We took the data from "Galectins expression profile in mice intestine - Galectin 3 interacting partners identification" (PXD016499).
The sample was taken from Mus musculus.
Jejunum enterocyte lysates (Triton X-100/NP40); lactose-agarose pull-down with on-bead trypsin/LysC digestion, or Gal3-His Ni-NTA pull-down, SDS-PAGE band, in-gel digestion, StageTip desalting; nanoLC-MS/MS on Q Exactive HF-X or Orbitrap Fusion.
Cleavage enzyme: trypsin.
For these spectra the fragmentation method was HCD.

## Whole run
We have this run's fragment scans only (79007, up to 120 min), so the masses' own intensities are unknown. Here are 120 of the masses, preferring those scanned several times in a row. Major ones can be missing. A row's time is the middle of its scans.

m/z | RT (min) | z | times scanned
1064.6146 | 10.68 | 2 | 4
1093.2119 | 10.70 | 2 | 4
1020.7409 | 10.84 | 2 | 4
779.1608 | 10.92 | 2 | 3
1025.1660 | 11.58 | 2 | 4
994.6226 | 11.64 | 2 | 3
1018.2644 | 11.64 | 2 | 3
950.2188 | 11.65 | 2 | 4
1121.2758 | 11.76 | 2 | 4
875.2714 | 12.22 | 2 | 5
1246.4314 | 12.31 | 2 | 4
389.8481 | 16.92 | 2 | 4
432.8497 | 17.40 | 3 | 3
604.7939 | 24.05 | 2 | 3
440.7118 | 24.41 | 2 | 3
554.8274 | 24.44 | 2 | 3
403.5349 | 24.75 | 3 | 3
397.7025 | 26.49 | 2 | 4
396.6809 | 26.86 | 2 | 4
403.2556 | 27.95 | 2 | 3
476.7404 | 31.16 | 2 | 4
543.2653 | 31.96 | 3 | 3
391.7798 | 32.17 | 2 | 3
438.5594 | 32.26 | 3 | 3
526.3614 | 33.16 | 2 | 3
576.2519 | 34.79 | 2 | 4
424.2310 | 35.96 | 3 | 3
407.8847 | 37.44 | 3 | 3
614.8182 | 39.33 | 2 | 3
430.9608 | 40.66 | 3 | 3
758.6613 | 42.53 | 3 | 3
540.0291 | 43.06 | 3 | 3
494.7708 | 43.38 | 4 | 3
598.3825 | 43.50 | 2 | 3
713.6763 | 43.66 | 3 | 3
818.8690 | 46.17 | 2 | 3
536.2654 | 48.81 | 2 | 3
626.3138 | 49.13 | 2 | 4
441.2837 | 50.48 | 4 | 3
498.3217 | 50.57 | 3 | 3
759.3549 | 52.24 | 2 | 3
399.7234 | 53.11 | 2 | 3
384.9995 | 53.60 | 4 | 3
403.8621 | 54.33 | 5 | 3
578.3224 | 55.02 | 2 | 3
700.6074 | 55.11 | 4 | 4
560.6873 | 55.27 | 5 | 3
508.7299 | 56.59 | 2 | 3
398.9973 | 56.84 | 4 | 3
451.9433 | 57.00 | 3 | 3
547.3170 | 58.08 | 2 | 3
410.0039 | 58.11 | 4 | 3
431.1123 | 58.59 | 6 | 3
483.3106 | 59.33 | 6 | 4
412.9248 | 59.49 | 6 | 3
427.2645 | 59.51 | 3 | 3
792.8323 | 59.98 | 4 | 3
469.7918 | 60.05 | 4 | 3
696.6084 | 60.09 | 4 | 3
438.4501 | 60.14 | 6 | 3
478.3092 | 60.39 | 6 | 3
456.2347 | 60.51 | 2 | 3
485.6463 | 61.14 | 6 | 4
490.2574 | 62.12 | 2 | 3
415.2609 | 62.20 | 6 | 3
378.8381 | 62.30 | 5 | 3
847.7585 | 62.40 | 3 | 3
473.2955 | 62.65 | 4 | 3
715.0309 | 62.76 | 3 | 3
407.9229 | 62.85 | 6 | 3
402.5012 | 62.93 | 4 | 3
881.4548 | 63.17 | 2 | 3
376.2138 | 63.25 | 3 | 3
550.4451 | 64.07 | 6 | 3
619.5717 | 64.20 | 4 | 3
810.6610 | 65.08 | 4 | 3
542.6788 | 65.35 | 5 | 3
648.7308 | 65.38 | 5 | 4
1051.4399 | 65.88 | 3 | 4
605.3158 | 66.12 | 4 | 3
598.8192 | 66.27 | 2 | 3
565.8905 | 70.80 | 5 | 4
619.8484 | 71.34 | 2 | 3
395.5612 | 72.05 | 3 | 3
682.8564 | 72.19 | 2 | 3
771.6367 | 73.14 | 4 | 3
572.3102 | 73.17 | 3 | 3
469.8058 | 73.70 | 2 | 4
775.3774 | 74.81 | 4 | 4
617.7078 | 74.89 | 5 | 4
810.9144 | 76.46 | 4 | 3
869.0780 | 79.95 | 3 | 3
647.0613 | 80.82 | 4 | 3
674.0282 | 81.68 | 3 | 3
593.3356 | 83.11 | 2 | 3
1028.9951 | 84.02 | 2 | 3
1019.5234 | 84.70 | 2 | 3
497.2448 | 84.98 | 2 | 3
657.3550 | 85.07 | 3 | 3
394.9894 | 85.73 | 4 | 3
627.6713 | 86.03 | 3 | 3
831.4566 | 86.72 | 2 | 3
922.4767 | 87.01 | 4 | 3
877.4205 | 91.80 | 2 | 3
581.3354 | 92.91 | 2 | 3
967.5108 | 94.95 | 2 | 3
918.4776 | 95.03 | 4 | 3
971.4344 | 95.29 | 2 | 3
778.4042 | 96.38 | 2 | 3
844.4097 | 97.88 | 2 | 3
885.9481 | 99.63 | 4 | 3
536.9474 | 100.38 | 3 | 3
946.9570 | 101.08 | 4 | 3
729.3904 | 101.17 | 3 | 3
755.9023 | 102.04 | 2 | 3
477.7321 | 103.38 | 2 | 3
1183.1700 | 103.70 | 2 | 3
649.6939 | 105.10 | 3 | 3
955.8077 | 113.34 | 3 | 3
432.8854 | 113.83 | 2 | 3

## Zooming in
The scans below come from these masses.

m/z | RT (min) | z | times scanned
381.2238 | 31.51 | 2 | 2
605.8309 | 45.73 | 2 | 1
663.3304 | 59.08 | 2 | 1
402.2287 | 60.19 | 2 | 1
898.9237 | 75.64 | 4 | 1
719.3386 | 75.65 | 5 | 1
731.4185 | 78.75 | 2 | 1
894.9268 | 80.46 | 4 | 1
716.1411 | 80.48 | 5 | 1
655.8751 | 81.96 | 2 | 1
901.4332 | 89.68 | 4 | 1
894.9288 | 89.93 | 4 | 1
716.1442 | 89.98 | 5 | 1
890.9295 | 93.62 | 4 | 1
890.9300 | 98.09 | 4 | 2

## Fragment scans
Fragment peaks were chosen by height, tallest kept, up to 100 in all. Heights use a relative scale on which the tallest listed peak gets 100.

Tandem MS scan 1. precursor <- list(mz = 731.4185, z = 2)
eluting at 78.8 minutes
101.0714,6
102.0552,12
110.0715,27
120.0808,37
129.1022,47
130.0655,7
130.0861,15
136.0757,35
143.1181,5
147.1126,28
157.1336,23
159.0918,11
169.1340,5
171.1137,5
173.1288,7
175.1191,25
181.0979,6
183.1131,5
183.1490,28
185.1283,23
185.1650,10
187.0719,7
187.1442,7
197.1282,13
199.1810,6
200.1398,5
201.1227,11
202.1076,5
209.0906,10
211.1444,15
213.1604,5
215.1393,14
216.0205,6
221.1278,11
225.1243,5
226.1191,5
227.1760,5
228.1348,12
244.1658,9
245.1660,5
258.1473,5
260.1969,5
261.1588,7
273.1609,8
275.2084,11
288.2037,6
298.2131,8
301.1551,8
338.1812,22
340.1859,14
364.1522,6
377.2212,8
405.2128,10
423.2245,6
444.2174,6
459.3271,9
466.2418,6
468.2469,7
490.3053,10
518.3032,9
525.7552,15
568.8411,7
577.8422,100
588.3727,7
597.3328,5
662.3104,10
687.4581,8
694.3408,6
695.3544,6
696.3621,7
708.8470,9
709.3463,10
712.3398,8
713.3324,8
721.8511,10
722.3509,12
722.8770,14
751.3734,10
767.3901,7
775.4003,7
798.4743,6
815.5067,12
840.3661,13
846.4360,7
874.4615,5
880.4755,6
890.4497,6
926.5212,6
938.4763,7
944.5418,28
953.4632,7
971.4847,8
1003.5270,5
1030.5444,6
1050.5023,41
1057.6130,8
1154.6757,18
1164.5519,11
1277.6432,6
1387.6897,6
Putative peptide: [Gln->pyro-Glu]-QPVPLEQVEALKK (very strong, 99%)
Explained peaks:
y10^2+: 577.8422
y1-18: 129.1022
y1: 147.1126
y8: 944.5418
y10: 1154.6757
y1-17: 130.0861
internal-PLE: 340.1859
Imm-E: 102.0552
y7: 815.5067
y2: 275.2084
b4: 405.2128
b2: 209.0906
a5: 490.3053
b5: 518.3032
y4: 459.3271
a4: 377.2212
y9: 1057.6130
internal-PLEQ: 468.2469
y5: 588.3727
y10-18^2+: 568.8411
b7: 775.4003
Imm-Q: 101.0714
y7-17: 798.4743
y8-18: 926.5212
a2: 181.0979
b8: 874.4615
b9: 1003.5270

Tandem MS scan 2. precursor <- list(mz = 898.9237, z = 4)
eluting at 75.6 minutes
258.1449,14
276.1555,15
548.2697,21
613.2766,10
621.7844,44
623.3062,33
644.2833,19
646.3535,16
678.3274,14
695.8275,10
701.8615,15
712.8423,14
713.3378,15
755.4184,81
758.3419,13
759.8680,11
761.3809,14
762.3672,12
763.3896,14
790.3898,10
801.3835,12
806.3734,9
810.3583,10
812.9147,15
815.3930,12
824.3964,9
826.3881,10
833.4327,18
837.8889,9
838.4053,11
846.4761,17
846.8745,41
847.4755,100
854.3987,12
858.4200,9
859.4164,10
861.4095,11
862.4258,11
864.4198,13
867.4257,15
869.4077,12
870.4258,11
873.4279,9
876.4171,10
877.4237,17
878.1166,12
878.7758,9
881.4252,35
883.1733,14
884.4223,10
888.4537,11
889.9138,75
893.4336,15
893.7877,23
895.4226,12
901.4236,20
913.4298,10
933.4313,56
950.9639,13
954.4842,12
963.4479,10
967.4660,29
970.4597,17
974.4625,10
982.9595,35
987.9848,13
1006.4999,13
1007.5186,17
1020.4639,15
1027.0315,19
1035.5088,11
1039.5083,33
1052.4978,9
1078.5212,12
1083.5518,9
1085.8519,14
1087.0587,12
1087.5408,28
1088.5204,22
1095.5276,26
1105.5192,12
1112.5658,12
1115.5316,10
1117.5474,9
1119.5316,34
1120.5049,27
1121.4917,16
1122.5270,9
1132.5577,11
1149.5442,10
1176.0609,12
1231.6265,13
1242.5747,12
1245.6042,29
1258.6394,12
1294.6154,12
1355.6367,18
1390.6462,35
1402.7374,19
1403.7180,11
Putative peptide: DVMQNHLLQM[Dioxidation]LC[Carbamidomethyl]LVAM[Oxidation]EKPATTGSDDVRDEK (weak, 45%); else DVM[Dioxidation]QNHLLQMLC[Carbamidomethyl]LVAM[Oxidation]EKPATTGSDDVRDEK (weak, 40%)
Explained peaks for the leading candidate:
y17^2+: 933.4313
b10^2+: 621.7844
y13: 1390.6462
y18^2+: 982.9595
y20^2+: 1119.5316
y19^2+: 1039.5083
b11: 1355.6367
b23^3+: 877.4237
y5: 646.3535
y9: 1020.4639
y2: 276.1555
b11^2+: 678.3274
y6: 761.3809
y2-18: 258.1449
b12^2+: 758.3419
b14^2+: 864.4198
y18-64^2+: 950.9639
y15-18^2+: 815.3930
b10: 1242.5747
y21^2+: 1176.0609
y14^2+: 759.8680
y13^2+: 695.8275
y18-17^2+: 974.4625
b30^3+: 1149.5442
y8: 963.4479
y7: 876.4171
b10-17^2+: 613.2766
y15^2+: 824.3964
b22^3+: 858.4200
b13-17^2+: 806.3734

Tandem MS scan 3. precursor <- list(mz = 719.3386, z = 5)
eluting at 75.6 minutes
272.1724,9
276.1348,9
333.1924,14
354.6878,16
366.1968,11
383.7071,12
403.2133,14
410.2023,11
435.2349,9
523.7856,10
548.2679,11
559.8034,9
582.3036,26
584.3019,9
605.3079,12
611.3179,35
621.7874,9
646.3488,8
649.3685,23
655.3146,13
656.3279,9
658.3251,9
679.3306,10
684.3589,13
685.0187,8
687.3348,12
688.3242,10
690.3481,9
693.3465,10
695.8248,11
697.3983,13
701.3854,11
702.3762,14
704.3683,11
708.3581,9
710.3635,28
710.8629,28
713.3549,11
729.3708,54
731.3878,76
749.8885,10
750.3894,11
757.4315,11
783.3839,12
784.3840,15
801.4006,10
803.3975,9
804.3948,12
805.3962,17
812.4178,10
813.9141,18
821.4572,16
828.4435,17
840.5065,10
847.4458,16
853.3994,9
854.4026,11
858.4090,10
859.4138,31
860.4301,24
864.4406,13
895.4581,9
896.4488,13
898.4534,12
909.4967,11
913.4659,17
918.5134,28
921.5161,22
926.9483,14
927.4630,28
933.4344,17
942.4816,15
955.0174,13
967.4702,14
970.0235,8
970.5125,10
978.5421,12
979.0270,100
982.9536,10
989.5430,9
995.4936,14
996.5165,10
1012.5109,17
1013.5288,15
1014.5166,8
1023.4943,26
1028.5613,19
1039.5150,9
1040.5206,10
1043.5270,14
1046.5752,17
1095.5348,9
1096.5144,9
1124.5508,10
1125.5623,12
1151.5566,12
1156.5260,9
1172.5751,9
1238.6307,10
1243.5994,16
Putative peptide: unassigned

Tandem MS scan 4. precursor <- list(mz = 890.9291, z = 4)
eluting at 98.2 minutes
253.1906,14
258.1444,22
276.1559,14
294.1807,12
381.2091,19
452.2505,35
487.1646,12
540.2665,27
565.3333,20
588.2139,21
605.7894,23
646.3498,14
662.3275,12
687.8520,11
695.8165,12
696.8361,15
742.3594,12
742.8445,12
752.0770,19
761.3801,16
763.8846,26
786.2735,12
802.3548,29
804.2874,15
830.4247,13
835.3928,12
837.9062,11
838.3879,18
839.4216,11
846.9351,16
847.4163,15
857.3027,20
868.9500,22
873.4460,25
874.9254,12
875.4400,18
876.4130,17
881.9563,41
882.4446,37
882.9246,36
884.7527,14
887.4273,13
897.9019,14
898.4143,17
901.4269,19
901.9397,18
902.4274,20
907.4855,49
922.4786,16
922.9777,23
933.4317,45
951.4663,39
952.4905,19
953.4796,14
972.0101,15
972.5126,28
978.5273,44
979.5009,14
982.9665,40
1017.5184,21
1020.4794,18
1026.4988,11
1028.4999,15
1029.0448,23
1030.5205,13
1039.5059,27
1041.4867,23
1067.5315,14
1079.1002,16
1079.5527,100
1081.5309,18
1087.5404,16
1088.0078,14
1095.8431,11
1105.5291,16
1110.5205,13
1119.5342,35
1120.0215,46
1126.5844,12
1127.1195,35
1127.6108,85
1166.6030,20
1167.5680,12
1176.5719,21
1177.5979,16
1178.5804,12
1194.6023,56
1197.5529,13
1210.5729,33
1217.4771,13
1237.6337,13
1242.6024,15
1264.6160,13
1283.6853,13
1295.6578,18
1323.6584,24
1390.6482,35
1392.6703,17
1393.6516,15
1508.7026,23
Putative peptide: DVMQNHLLQMLC[Carbamidomethyl]LVAM[Oxidation]EKPATTGSDDVRDEK (very strong, 99%)
Explained peaks:
y17^2+: 933.4317
y18^2+: 982.9665
b8: 951.4663
y20^2+: 1119.5342
y13: 1390.6482
b10: 1210.5729
b9^2+: 540.2665
y19^2+: 1039.5059
b11: 1323.6584
b10^2+: 605.7894
y2-18: 258.1444
y17-64^2+: 901.4269
a11: 1295.6578
b7: 838.3879
b15-17^2+: 875.4400
y9: 1020.4794
y7: 876.4130
y6: 761.3801
y16^2+: 897.9019
y5: 646.3498
y2: 276.1559
y19-18^2+: 1030.5205
y20-18^2+: 1110.5205
b12^2+: 742.3594
y21-17^2+: 1167.5680
b11^2+: 662.3275
y13^2+: 695.8165
b15-18^2+: 874.9254
b29^3+: 1095.8431
b14-18^2+: 839.4216

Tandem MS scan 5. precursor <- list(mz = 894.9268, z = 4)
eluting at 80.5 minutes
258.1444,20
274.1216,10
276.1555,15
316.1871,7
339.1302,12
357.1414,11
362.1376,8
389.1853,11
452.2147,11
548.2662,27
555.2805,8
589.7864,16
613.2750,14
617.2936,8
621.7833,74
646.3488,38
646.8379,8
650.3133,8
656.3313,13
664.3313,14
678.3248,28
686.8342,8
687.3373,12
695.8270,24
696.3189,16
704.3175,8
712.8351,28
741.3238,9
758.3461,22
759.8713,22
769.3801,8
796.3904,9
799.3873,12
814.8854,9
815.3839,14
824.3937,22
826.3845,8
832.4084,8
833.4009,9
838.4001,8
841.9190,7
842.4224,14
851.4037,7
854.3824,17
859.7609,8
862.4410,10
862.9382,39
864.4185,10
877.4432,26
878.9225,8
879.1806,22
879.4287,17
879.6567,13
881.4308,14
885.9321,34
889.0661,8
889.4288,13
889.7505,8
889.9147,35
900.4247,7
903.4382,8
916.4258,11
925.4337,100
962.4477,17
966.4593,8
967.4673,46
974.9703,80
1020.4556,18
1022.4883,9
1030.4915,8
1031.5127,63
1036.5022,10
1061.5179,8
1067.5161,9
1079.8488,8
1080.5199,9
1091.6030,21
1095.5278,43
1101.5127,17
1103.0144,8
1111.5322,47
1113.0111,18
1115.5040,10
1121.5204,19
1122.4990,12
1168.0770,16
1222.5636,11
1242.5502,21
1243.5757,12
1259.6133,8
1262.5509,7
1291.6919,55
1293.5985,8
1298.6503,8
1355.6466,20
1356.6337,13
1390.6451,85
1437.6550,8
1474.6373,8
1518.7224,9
Compared with scan 4, this peptide measures about 15.99 Da heavier. Recurring here: scan 4's y2, y5, y13 and y13^2+. Shifted by that mass, divided by the ion's charge: that scan's b7 to 854.3824, b8 to 967.4673, b9^2+ to 548.2662.
Putative peptide: DVM[Oxidation]QNHLLQM[Oxidation]LC[Carbamidomethyl]LVAMEKPATTGSDDVRDEK (very strong, 99%)
Explained peaks:
y17^2+: 925.4337
y13: 1390.6451
y18^2+: 974.9703
b10^2+: 621.7833
y19^2+: 1031.5127
y20^2+: 1111.5322
b8: 967.4673
b9: 1095.5278
y5: 646.3488
y16^2+: 889.9147
b11^2+: 678.3248
b9^2+: 548.2662
y13^2+: 695.8270
y14^2+: 759.8713
b12^2+: 758.3461
prec-64^4+ M+1: 879.1806
y15^2+: 824.3937
b10: 1242.5502
b11: 1355.6466
y2-18: 258.1444
y10: 1121.5204
y9: 1020.4556
prec-64^4+ M+2: 879.4287
b7: 854.3824
y21^2+: 1168.0770
y2: 276.1555
y15-18^2+: 815.3839
b10-17^2+: 613.2750
internal-LQM[Oxidation]: 389.1853
y17-18^2+: 916.4258
y11: 1222.5636
b14^2+: 864.4185
internal-LC[Carbamidomethyl]: 274.1216
b13^2+: 814.8854
y14: 1518.7224
prec-64^4+: 878.9225
y18^3+: 650.3133
y17^3+: 617.2936
y20-17^2+: 1103.0144
y18-17^2+: 966.4593
y12: 1293.5985
a7: 826.3845
b3: 362.1376

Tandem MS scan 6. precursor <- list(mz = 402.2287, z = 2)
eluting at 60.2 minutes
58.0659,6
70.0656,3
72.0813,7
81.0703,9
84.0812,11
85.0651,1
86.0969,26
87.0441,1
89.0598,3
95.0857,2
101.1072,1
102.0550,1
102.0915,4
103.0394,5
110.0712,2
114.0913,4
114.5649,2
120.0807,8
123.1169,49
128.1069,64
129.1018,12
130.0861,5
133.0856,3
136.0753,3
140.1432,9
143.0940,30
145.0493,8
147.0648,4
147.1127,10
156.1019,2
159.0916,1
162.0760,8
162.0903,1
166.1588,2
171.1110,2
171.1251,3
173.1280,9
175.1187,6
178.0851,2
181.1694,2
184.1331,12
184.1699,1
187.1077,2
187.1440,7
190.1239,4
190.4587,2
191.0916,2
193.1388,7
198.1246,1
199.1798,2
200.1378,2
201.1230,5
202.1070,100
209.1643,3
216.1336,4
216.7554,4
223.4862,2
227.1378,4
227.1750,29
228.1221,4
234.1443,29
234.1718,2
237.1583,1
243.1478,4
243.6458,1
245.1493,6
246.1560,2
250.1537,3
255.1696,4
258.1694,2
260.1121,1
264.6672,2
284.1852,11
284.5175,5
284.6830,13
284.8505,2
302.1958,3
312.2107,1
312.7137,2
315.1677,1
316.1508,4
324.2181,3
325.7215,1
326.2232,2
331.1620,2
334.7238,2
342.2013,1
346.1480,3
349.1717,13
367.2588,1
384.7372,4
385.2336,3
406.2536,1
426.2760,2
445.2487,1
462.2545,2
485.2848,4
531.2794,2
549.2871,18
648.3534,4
Putative peptide: [Acetyl]-LVSIDSK (strong, 90%)
Explained peaks:
a1: 128.1069
y2: 234.1443
a2: 227.1750
Imm-L/I: 86.0969
y5: 549.2871
y3: 349.1717
y1-18: 129.1018
Imm-K-17: 84.0812
y1: 147.1127
Imm-V: 72.0813
y1-17: 130.0861
b2: 255.1696
y6: 648.3534
internal-SID: 316.1508
y2-18: 216.1336
y4: 462.2545
y3-18: 331.1620
b1: 156.1019
y5-18: 531.2794
Imm-K: 101.1072
b2-18: 237.1583
b3: 342.2013

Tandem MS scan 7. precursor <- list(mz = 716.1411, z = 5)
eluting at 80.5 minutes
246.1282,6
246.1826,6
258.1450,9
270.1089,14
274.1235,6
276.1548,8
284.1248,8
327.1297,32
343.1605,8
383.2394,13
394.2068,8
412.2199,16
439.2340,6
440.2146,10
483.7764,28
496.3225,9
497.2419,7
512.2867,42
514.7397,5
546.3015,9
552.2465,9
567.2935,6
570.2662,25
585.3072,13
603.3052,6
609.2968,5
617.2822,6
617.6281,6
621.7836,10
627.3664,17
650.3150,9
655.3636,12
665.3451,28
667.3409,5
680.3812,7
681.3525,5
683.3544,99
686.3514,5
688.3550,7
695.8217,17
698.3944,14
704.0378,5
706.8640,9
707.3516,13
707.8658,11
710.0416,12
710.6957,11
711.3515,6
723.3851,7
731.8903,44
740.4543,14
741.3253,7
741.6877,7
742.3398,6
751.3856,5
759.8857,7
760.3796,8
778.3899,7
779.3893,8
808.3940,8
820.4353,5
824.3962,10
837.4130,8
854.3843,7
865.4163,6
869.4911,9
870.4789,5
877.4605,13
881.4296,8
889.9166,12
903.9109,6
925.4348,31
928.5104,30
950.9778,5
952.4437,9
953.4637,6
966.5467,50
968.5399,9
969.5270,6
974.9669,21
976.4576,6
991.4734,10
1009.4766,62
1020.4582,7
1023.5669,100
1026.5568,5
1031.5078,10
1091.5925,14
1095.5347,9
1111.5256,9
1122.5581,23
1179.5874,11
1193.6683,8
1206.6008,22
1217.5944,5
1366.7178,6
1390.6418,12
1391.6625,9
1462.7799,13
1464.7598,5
Same neutral mass as scan 5, at another charge and at about the same time. The peaks in common include that scan's y13^2+, y15^2+, y16^2+, y17^2+, y18^2+, y18^3+, y19^2+ and y20^2+.
Putative peptide: DVM[Oxidation]QNHLLQM[Oxidation]LC[Carbamidomethyl]LVAMEKPATTGSDDVRDEK (strong, 90%)
Explained peaks:
y17^2+: 925.4348
y18^2+: 974.9669
y13^2+: 695.8217
y13: 1390.6418
y16^2+: 889.9166
y19^2+: 1031.5078
y15^2+: 824.3962
b10^2+: 621.7836
b9: 1095.5347
y2-18: 258.1450
y18^3+: 650.3150
y20^2+: 1111.5256
y10-18^2+: 552.2465
y2: 276.1548
y9: 1020.4582
b7: 854.3843

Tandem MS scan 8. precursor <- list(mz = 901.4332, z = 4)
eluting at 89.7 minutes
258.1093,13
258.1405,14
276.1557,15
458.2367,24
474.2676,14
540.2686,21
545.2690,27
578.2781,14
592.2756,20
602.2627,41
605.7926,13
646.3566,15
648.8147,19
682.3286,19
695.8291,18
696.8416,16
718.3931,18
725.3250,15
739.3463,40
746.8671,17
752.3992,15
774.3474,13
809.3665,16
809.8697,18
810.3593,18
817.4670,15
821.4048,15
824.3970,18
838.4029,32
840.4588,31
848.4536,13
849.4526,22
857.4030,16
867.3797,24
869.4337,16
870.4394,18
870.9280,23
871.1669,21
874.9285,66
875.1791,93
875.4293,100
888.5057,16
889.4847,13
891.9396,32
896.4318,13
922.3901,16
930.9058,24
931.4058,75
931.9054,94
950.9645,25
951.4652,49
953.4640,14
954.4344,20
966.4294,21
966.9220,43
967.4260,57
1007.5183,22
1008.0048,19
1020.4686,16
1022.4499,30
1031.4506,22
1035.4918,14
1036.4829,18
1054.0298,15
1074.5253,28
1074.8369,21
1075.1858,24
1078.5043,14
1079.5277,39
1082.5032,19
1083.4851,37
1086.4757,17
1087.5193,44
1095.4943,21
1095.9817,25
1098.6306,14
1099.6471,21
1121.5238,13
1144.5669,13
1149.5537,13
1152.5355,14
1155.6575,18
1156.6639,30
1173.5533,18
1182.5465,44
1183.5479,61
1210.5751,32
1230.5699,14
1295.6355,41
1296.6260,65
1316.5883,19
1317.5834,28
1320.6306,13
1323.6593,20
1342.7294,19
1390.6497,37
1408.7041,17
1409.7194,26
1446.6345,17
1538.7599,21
Putative peptide: DVMQNHLLQMLC[Carbamidomethyl]LVAM[Oxidation]EK[Acetyl]PATTGSDDVRDEK (very weak, 35%)
Explained peaks:
b15-17^2+: 875.4293
b15-18^2+: 874.9285
b8: 951.4652
b20-17^2+: 1182.5465
b9: 1079.5277
y13: 1390.6497
b10: 1210.5751
b7: 838.4029
b9^2+: 540.2686
y17^2+: 954.4344
b11: 1323.6593
y13^2+: 695.8291
y9: 1020.4686
y5: 646.3566
y2: 276.1557
y2-18: 258.1405
b23^2+: 1320.6306
b10^2+: 605.7926
y10: 1121.5238

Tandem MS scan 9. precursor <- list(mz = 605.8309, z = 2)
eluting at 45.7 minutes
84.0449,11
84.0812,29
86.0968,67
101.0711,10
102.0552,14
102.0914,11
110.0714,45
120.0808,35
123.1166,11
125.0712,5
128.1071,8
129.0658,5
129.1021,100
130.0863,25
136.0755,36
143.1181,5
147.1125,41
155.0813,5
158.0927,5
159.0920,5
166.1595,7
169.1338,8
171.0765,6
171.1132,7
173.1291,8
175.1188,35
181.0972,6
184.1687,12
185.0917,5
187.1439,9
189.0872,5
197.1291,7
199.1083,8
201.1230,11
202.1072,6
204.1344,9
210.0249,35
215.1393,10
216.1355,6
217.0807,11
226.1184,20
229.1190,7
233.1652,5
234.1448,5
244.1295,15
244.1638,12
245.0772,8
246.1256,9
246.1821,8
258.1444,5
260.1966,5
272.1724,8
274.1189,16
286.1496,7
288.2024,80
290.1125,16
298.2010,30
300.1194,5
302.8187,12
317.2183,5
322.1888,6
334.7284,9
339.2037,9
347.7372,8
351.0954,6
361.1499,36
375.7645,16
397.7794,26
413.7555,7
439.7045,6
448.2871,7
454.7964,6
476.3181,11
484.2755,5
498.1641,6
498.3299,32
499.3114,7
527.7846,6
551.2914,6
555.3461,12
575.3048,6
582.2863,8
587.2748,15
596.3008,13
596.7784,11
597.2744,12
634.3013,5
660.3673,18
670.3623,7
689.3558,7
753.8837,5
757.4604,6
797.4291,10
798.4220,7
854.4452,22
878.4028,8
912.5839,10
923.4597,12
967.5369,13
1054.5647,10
Putative peptide: [Carbamidomethyl]-VSLGHSVADLR (moderate, 70%)
Explained peaks:
a1: 129.1021
y2: 288.2024
Imm-L/I: 86.0968
Imm-H: 110.0714
y1: 175.1188
y8: 854.4452
b2-18: 226.1184
y6: 660.3673
b2: 244.1295
y9: 967.5369
b9: 923.4597
y10: 1054.5647
y7: 797.4291
b3-18: 339.2037
b5: 551.2914
a2: 216.1355
y10^2+: 527.7846
y9^2+: 484.2755
internal-SLG: 258.1444
y1-17: 158.0927

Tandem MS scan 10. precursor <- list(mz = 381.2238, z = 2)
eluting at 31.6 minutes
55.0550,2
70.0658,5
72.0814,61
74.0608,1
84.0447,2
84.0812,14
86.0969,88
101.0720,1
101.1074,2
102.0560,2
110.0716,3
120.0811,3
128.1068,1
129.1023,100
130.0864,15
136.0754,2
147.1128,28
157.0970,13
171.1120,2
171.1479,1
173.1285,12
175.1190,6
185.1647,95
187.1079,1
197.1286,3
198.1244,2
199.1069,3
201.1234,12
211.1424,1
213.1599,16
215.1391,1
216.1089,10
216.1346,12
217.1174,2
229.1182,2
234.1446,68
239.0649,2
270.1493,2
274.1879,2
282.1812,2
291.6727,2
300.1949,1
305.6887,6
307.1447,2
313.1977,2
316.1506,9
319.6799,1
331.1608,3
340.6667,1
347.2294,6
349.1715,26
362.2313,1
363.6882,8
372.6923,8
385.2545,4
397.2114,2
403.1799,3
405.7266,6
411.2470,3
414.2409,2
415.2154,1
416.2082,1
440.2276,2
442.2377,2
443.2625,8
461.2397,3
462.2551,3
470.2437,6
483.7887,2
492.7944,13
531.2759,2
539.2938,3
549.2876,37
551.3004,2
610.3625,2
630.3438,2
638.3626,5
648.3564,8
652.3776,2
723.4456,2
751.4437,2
Relative to scan 6, the neutral mass is about 42.01 Da lighter. The peaks in common include that scan's y1, y2, y3, y4, y5 and y6. Moved by the same mass: scan 6's b2 to 213.1599, b3 to 300.1949.
Putative peptide: LVSIDSK (very strong, 99%)
Explained peaks:
y1-18: 129.1023
a2: 185.1647
Imm-L/I: 86.0969
y2: 234.1446
Imm-V: 72.0814
y5: 549.2876
y1: 147.1128
y3: 349.1715
b2: 213.1599
y1-17: 130.0864
Imm-K-17: 84.0812
internal-SI-28: 173.1285
internal-SI: 201.1234
y2-18: 216.1346
internal-SID: 316.1506
y6: 648.3564
y3-18: 331.1608
internal-SIDS: 403.1799
y4: 462.2551
Imm-K: 101.1074
y5-18: 531.2759
internal-ID: 229.1182
b3-18: 282.1812
y6-18: 630.3438
y2-17: 217.1174
internal-VSID: 415.2154
b3: 300.1949
internal-VS: 187.1079

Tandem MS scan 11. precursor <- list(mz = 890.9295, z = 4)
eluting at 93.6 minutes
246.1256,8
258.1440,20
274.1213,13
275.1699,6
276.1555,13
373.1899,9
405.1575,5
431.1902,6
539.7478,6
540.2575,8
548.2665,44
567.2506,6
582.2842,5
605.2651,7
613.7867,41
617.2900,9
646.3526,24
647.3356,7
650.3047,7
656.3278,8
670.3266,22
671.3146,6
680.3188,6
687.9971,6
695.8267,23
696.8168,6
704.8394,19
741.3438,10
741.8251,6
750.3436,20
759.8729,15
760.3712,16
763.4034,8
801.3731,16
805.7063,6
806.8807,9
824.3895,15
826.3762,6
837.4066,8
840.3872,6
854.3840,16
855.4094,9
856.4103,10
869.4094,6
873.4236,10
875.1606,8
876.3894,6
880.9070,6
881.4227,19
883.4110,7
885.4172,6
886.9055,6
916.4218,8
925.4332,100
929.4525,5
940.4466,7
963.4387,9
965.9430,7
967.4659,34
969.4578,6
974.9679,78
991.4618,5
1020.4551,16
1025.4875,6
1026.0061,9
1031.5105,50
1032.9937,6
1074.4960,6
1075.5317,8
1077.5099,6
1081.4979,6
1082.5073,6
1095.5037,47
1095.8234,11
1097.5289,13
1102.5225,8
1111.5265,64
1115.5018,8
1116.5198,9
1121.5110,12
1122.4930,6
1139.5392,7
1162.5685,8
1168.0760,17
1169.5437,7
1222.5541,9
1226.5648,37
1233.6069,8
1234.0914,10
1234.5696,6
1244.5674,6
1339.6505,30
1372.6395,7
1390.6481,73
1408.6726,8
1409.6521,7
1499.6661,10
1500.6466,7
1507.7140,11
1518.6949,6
The same precursor as scan 4, but 5 min earlier. A modification may sit on another residue here, which would move the fragments between the two sites. Shared peaks include that scan's y2, y5, y13 and y13^2+.
Putative peptide: DVM[Oxidation]QNHLLQMLC[Carbamidomethyl]LVAMEKPATTGSDDVRDEK (very strong, 99%)
Explained peaks:
y17^2+: 925.4332
y18^2+: 974.9679
y13: 1390.6481
y20^2+: 1111.5265
y19^2+: 1031.5105
b9^2+: 548.2665
b10^2+: 613.7867
b10: 1226.5648
b8: 967.4659
b11: 1339.6505
y5: 646.3526
y13^2+: 695.8267
b11^2+: 670.3266
y2-18: 258.1440
b12^2+: 750.3436
y21^2+: 1168.0760
b7: 854.3840
y14^2+ M+1: 760.3712
y9: 1020.4551
y15^2+: 824.3895
y14^2+: 759.8729
y2: 276.1555
internal-LC[Carbamidomethyl]: 274.1213
y10: 1121.5110
b27^2+: 1507.7140
b14^2+: 856.4103
b12: 1499.6661
y20^3+: 741.3438
internal-LQM: 373.1899
b13^2+: 806.8807
y17^3+: 617.2900
y8: 963.4387
y11: 1222.5541
internal-LC[Carbamidomethyl]-28: 246.1256
y17-18^2+: 916.4218
b10-64: 1162.5685
y20-18^2+: 1102.5225
y29^4+: 837.4066
y13-18: 1372.6395
b10-17^2+: 605.2651
b9-17^2+: 539.7478
b12-17^2+: 741.8251
b9-18: 1077.5099
y16-18^2+: 880.9070

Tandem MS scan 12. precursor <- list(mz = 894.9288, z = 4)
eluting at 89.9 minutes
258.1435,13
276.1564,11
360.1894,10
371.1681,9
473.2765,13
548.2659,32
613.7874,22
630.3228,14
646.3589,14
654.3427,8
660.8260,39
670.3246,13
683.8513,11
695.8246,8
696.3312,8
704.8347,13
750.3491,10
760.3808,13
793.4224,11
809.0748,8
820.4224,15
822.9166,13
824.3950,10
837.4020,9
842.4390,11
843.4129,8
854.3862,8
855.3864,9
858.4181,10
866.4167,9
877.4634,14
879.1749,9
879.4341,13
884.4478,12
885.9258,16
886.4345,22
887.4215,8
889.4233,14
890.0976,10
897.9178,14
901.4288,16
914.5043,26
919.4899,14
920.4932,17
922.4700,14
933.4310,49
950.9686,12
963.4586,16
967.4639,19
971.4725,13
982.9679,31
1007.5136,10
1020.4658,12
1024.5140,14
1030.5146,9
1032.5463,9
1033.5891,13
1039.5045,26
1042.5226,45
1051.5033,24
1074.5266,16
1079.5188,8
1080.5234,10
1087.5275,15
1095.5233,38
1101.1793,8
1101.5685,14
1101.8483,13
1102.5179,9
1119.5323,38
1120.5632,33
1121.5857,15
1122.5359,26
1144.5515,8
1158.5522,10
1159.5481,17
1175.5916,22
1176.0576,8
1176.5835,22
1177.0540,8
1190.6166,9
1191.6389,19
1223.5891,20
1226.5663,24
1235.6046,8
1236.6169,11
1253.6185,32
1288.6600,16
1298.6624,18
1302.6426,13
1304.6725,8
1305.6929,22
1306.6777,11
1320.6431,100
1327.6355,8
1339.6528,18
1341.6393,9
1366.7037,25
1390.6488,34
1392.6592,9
Same precursor as scan 5, but 9 min later. A modification may sit on another residue here, which would move the fragments between the two sites. Recurring here: that scan's b9, b9^2+, y2, y5, y9, y13, y13^2+ and y15^2+.
Putative peptide: DVM[Oxidation]QNHLLQMLC[Carbamidomethyl]LVAM[Oxidation]EKPATTGSDDVRDEK (strong, 90%)
Explained peaks:
y17^2+: 933.4310
b9: 1095.5233
y20^2+: 1119.5323
y13: 1390.6488
b9^2+: 548.2659
y18^2+: 982.9679
y19^2+: 1039.5045
b10: 1226.5663
b10^2+: 613.7874
b8: 967.4639
b11: 1339.6528
y17-64^2+: 901.4288
y20-64^2+: 1087.5275
y5: 646.3589
y16^2+: 897.9178
b11^2+: 670.3246
y2-18: 258.1435
y18-64^2+: 950.9686
y9: 1020.4658
y2: 276.1564
y19-64^2+: 1007.5136
b12^2+: 750.3491
y15^2+: 824.3950
y19-18^2+: 1030.5146
y21^2+: 1176.0576
b7: 854.3862
y13^2+ M+1: 696.3312
y13^2+: 695.8246
b29^3+: 1101.1793

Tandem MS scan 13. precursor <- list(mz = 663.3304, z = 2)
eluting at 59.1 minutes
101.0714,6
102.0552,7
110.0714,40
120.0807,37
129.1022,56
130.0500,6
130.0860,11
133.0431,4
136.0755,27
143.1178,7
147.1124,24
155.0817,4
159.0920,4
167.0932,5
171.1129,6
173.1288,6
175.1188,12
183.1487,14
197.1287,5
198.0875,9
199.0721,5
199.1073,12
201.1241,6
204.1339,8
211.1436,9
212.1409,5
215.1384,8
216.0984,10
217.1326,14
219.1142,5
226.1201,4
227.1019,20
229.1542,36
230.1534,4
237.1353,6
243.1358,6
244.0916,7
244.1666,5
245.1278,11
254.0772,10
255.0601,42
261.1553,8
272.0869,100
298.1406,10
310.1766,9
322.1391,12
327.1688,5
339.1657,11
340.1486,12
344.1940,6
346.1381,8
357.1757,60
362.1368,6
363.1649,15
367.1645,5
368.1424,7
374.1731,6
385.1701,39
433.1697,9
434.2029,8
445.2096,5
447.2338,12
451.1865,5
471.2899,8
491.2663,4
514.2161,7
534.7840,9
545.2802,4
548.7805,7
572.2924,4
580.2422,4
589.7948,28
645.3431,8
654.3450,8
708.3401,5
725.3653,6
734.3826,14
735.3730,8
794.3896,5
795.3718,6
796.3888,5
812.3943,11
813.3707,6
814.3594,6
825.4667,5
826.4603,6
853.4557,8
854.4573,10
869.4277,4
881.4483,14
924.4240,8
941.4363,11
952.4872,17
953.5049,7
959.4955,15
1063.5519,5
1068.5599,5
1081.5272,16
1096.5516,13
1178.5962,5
Putative peptide: FPEAFSSIHYK (very strong, 99%)
Explained peaks:
y1-18: 129.1022
Imm-H: 110.0714
Imm-F: 120.0807
y10^2+: 589.7948
Imm-Y: 136.0755
y1: 147.1124
y8: 952.4872
y9: 1081.5272
a2: 217.1326
y6: 734.3826
y7: 881.4483
y3: 447.2338
internal-FSS: 322.1391
b2: 245.1278
y1-17: 130.0860
internal-PEA: 298.1406
y2: 310.1766
Imm-E: 102.0552
b3: 374.1731
b4: 445.2096
y10: 1178.5962

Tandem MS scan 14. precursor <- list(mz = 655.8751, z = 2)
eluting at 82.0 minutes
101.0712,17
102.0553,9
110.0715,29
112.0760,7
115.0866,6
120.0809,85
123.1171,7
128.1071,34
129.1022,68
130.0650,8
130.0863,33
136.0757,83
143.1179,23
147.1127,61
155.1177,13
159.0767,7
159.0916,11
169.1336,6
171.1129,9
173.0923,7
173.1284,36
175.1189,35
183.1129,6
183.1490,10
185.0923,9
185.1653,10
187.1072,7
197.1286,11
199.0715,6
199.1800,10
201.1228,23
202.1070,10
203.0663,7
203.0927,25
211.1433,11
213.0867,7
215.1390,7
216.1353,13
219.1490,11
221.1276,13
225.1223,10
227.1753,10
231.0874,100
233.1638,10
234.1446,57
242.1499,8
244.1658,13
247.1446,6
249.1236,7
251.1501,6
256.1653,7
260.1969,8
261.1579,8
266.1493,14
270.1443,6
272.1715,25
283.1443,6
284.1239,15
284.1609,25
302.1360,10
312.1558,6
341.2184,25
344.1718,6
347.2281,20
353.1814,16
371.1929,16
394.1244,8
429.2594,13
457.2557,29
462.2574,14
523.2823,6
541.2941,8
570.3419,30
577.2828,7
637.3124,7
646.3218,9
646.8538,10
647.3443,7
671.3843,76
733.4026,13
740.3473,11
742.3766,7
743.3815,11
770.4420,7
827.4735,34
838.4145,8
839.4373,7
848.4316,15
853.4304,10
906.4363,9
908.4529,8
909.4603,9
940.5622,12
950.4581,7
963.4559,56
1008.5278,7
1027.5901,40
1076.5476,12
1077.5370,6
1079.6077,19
Putative peptide: [Acetyl]-LQSLGVPVAAASR (moderate, 80%)
Explained peaks:
y7: 671.3843
y11: 1027.5901
y1: 175.1189
y9: 827.4735
a1: 128.1071
y5-18: 457.2557
b2: 284.1609
Imm-Q: 101.0712
b3: 371.1929
b3-18: 353.1814
b2-18: 266.1493
y10: 940.5622
internal-VAA: 242.1499
b5: 541.2941
a2: 256.1653
b5-18: 523.2823

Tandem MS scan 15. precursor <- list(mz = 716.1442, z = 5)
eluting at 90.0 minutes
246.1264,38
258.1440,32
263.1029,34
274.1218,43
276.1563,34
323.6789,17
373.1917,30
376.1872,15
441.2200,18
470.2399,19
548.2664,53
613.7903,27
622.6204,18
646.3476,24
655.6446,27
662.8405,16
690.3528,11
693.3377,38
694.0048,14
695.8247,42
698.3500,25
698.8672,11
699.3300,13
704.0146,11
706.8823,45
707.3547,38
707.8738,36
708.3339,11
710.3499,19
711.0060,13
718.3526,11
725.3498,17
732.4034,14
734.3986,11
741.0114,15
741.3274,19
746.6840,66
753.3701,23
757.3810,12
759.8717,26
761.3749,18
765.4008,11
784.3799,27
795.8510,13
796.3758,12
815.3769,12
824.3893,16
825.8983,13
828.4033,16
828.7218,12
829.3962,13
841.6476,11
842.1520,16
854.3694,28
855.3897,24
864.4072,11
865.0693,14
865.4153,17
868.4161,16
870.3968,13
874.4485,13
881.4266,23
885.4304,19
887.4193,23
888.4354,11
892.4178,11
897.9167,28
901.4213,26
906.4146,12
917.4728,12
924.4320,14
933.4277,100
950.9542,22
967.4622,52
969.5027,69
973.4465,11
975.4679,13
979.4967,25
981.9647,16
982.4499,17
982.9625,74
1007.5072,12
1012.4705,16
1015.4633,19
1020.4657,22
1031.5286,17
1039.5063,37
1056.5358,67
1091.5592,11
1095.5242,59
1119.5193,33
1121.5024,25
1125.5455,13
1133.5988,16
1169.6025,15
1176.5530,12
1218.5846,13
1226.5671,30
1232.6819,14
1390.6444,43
Same neutral mass as scan 12, in a different charge state and at about the same time. Recurring here: that scan's y13, y13^2+, y15^2+, y16^2+, y17^2+, y18^2+, y19^2+ and y20^2+.
Putative peptide: DVM[Oxidation]QNHLLQMLC[Carbamidomethyl]LVAM[Oxidation]EKPATTGSDDVRDEK (very strong, 99%)
Explained peaks:
y17^2+: 933.4277
y18^2+: 982.9625
y20^3+: 746.6840
b9: 1095.5242
b9^2+: 548.2664
b8: 967.4622
y13: 1390.6444
internal-LC[Carbamidomethyl]: 274.1218
y13^2+: 695.8247
y19^3+: 693.3377
internal-LC[Carbamidomethyl]-28: 246.1264
y19^2+: 1039.5063
y2: 276.1563
y20^2+: 1119.5193
y2-18: 258.1440
b10: 1226.5671
internal-LQM: 373.1917
b7: 854.3694
y16^2+: 897.9167
y21^3+: 784.3799
b10^2+: 613.7903
y18^3+: 655.6446
y14^2+: 759.8717
y10: 1121.5024
y5: 646.3476
y9: 1020.4657
b12-18^2+: 741.3274
y17^3+: 622.6204
y6: 761.3749
b9-64: 1031.5286
y5^2+: 323.6789
y15^2+: 824.3893
y17-18^2+: 924.4320
y19-64^2+: 1007.5072
y15-18^2+: 815.3769

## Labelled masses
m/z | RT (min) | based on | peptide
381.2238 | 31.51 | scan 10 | LVSIDSK
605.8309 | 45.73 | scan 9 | [Carbamidomethyl]-VSLGHSVADLR (uncertain)
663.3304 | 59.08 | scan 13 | FPEAFSSIHYK
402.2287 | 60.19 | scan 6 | [Acetyl]-LVSIDSK
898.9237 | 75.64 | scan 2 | DVMQNHLLQM[Dioxidation]LC[Carbamidomethyl]LVAM[Oxidation]EKPATTGSDDVRDEK (only a guess)
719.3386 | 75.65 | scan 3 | unknown
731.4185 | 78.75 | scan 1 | [Gln->pyro-Glu]-QPVPLEQVEALKK
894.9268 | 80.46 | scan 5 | DVM[Oxidation]QNHLLQM[Oxidation]LC[Carbamidomethyl]LVAMEKPATTGSDDVRDEK
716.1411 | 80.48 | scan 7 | DVM[Oxidation]QNHLLQM[Oxidation]LC[Carbamidomethyl]LVAMEKPATTGSDDVRDEK
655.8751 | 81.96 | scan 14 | [Acetyl]-LQSLGVPVAAASR (uncertain)
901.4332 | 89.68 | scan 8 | DVMQNHLLQMLC[Carbamidomethyl]LVAM[Oxidation]EK[Acetyl]PATTGSDDVRDEK (only a guess)
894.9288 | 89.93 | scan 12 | DVM[Oxidation]QNHLLQMLC[Carbamidomethyl]LVAM[Oxidation]EKPATTGSDDVRDEK
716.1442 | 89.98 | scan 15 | DVM[Oxidation]QNHLLQMLC[Carbamidomethyl]LVAM[Oxidation]EKPATTGSDDVRDEK
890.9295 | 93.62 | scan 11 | DVM[Oxidation]QNHLLQMLC[Carbamidomethyl]LVAMEKPATTGSDDVRDEK
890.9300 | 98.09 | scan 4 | DVMQNHLLQMLC[Carbamidomethyl]LVAM[Oxidation]EKPATTGSDDVRDEK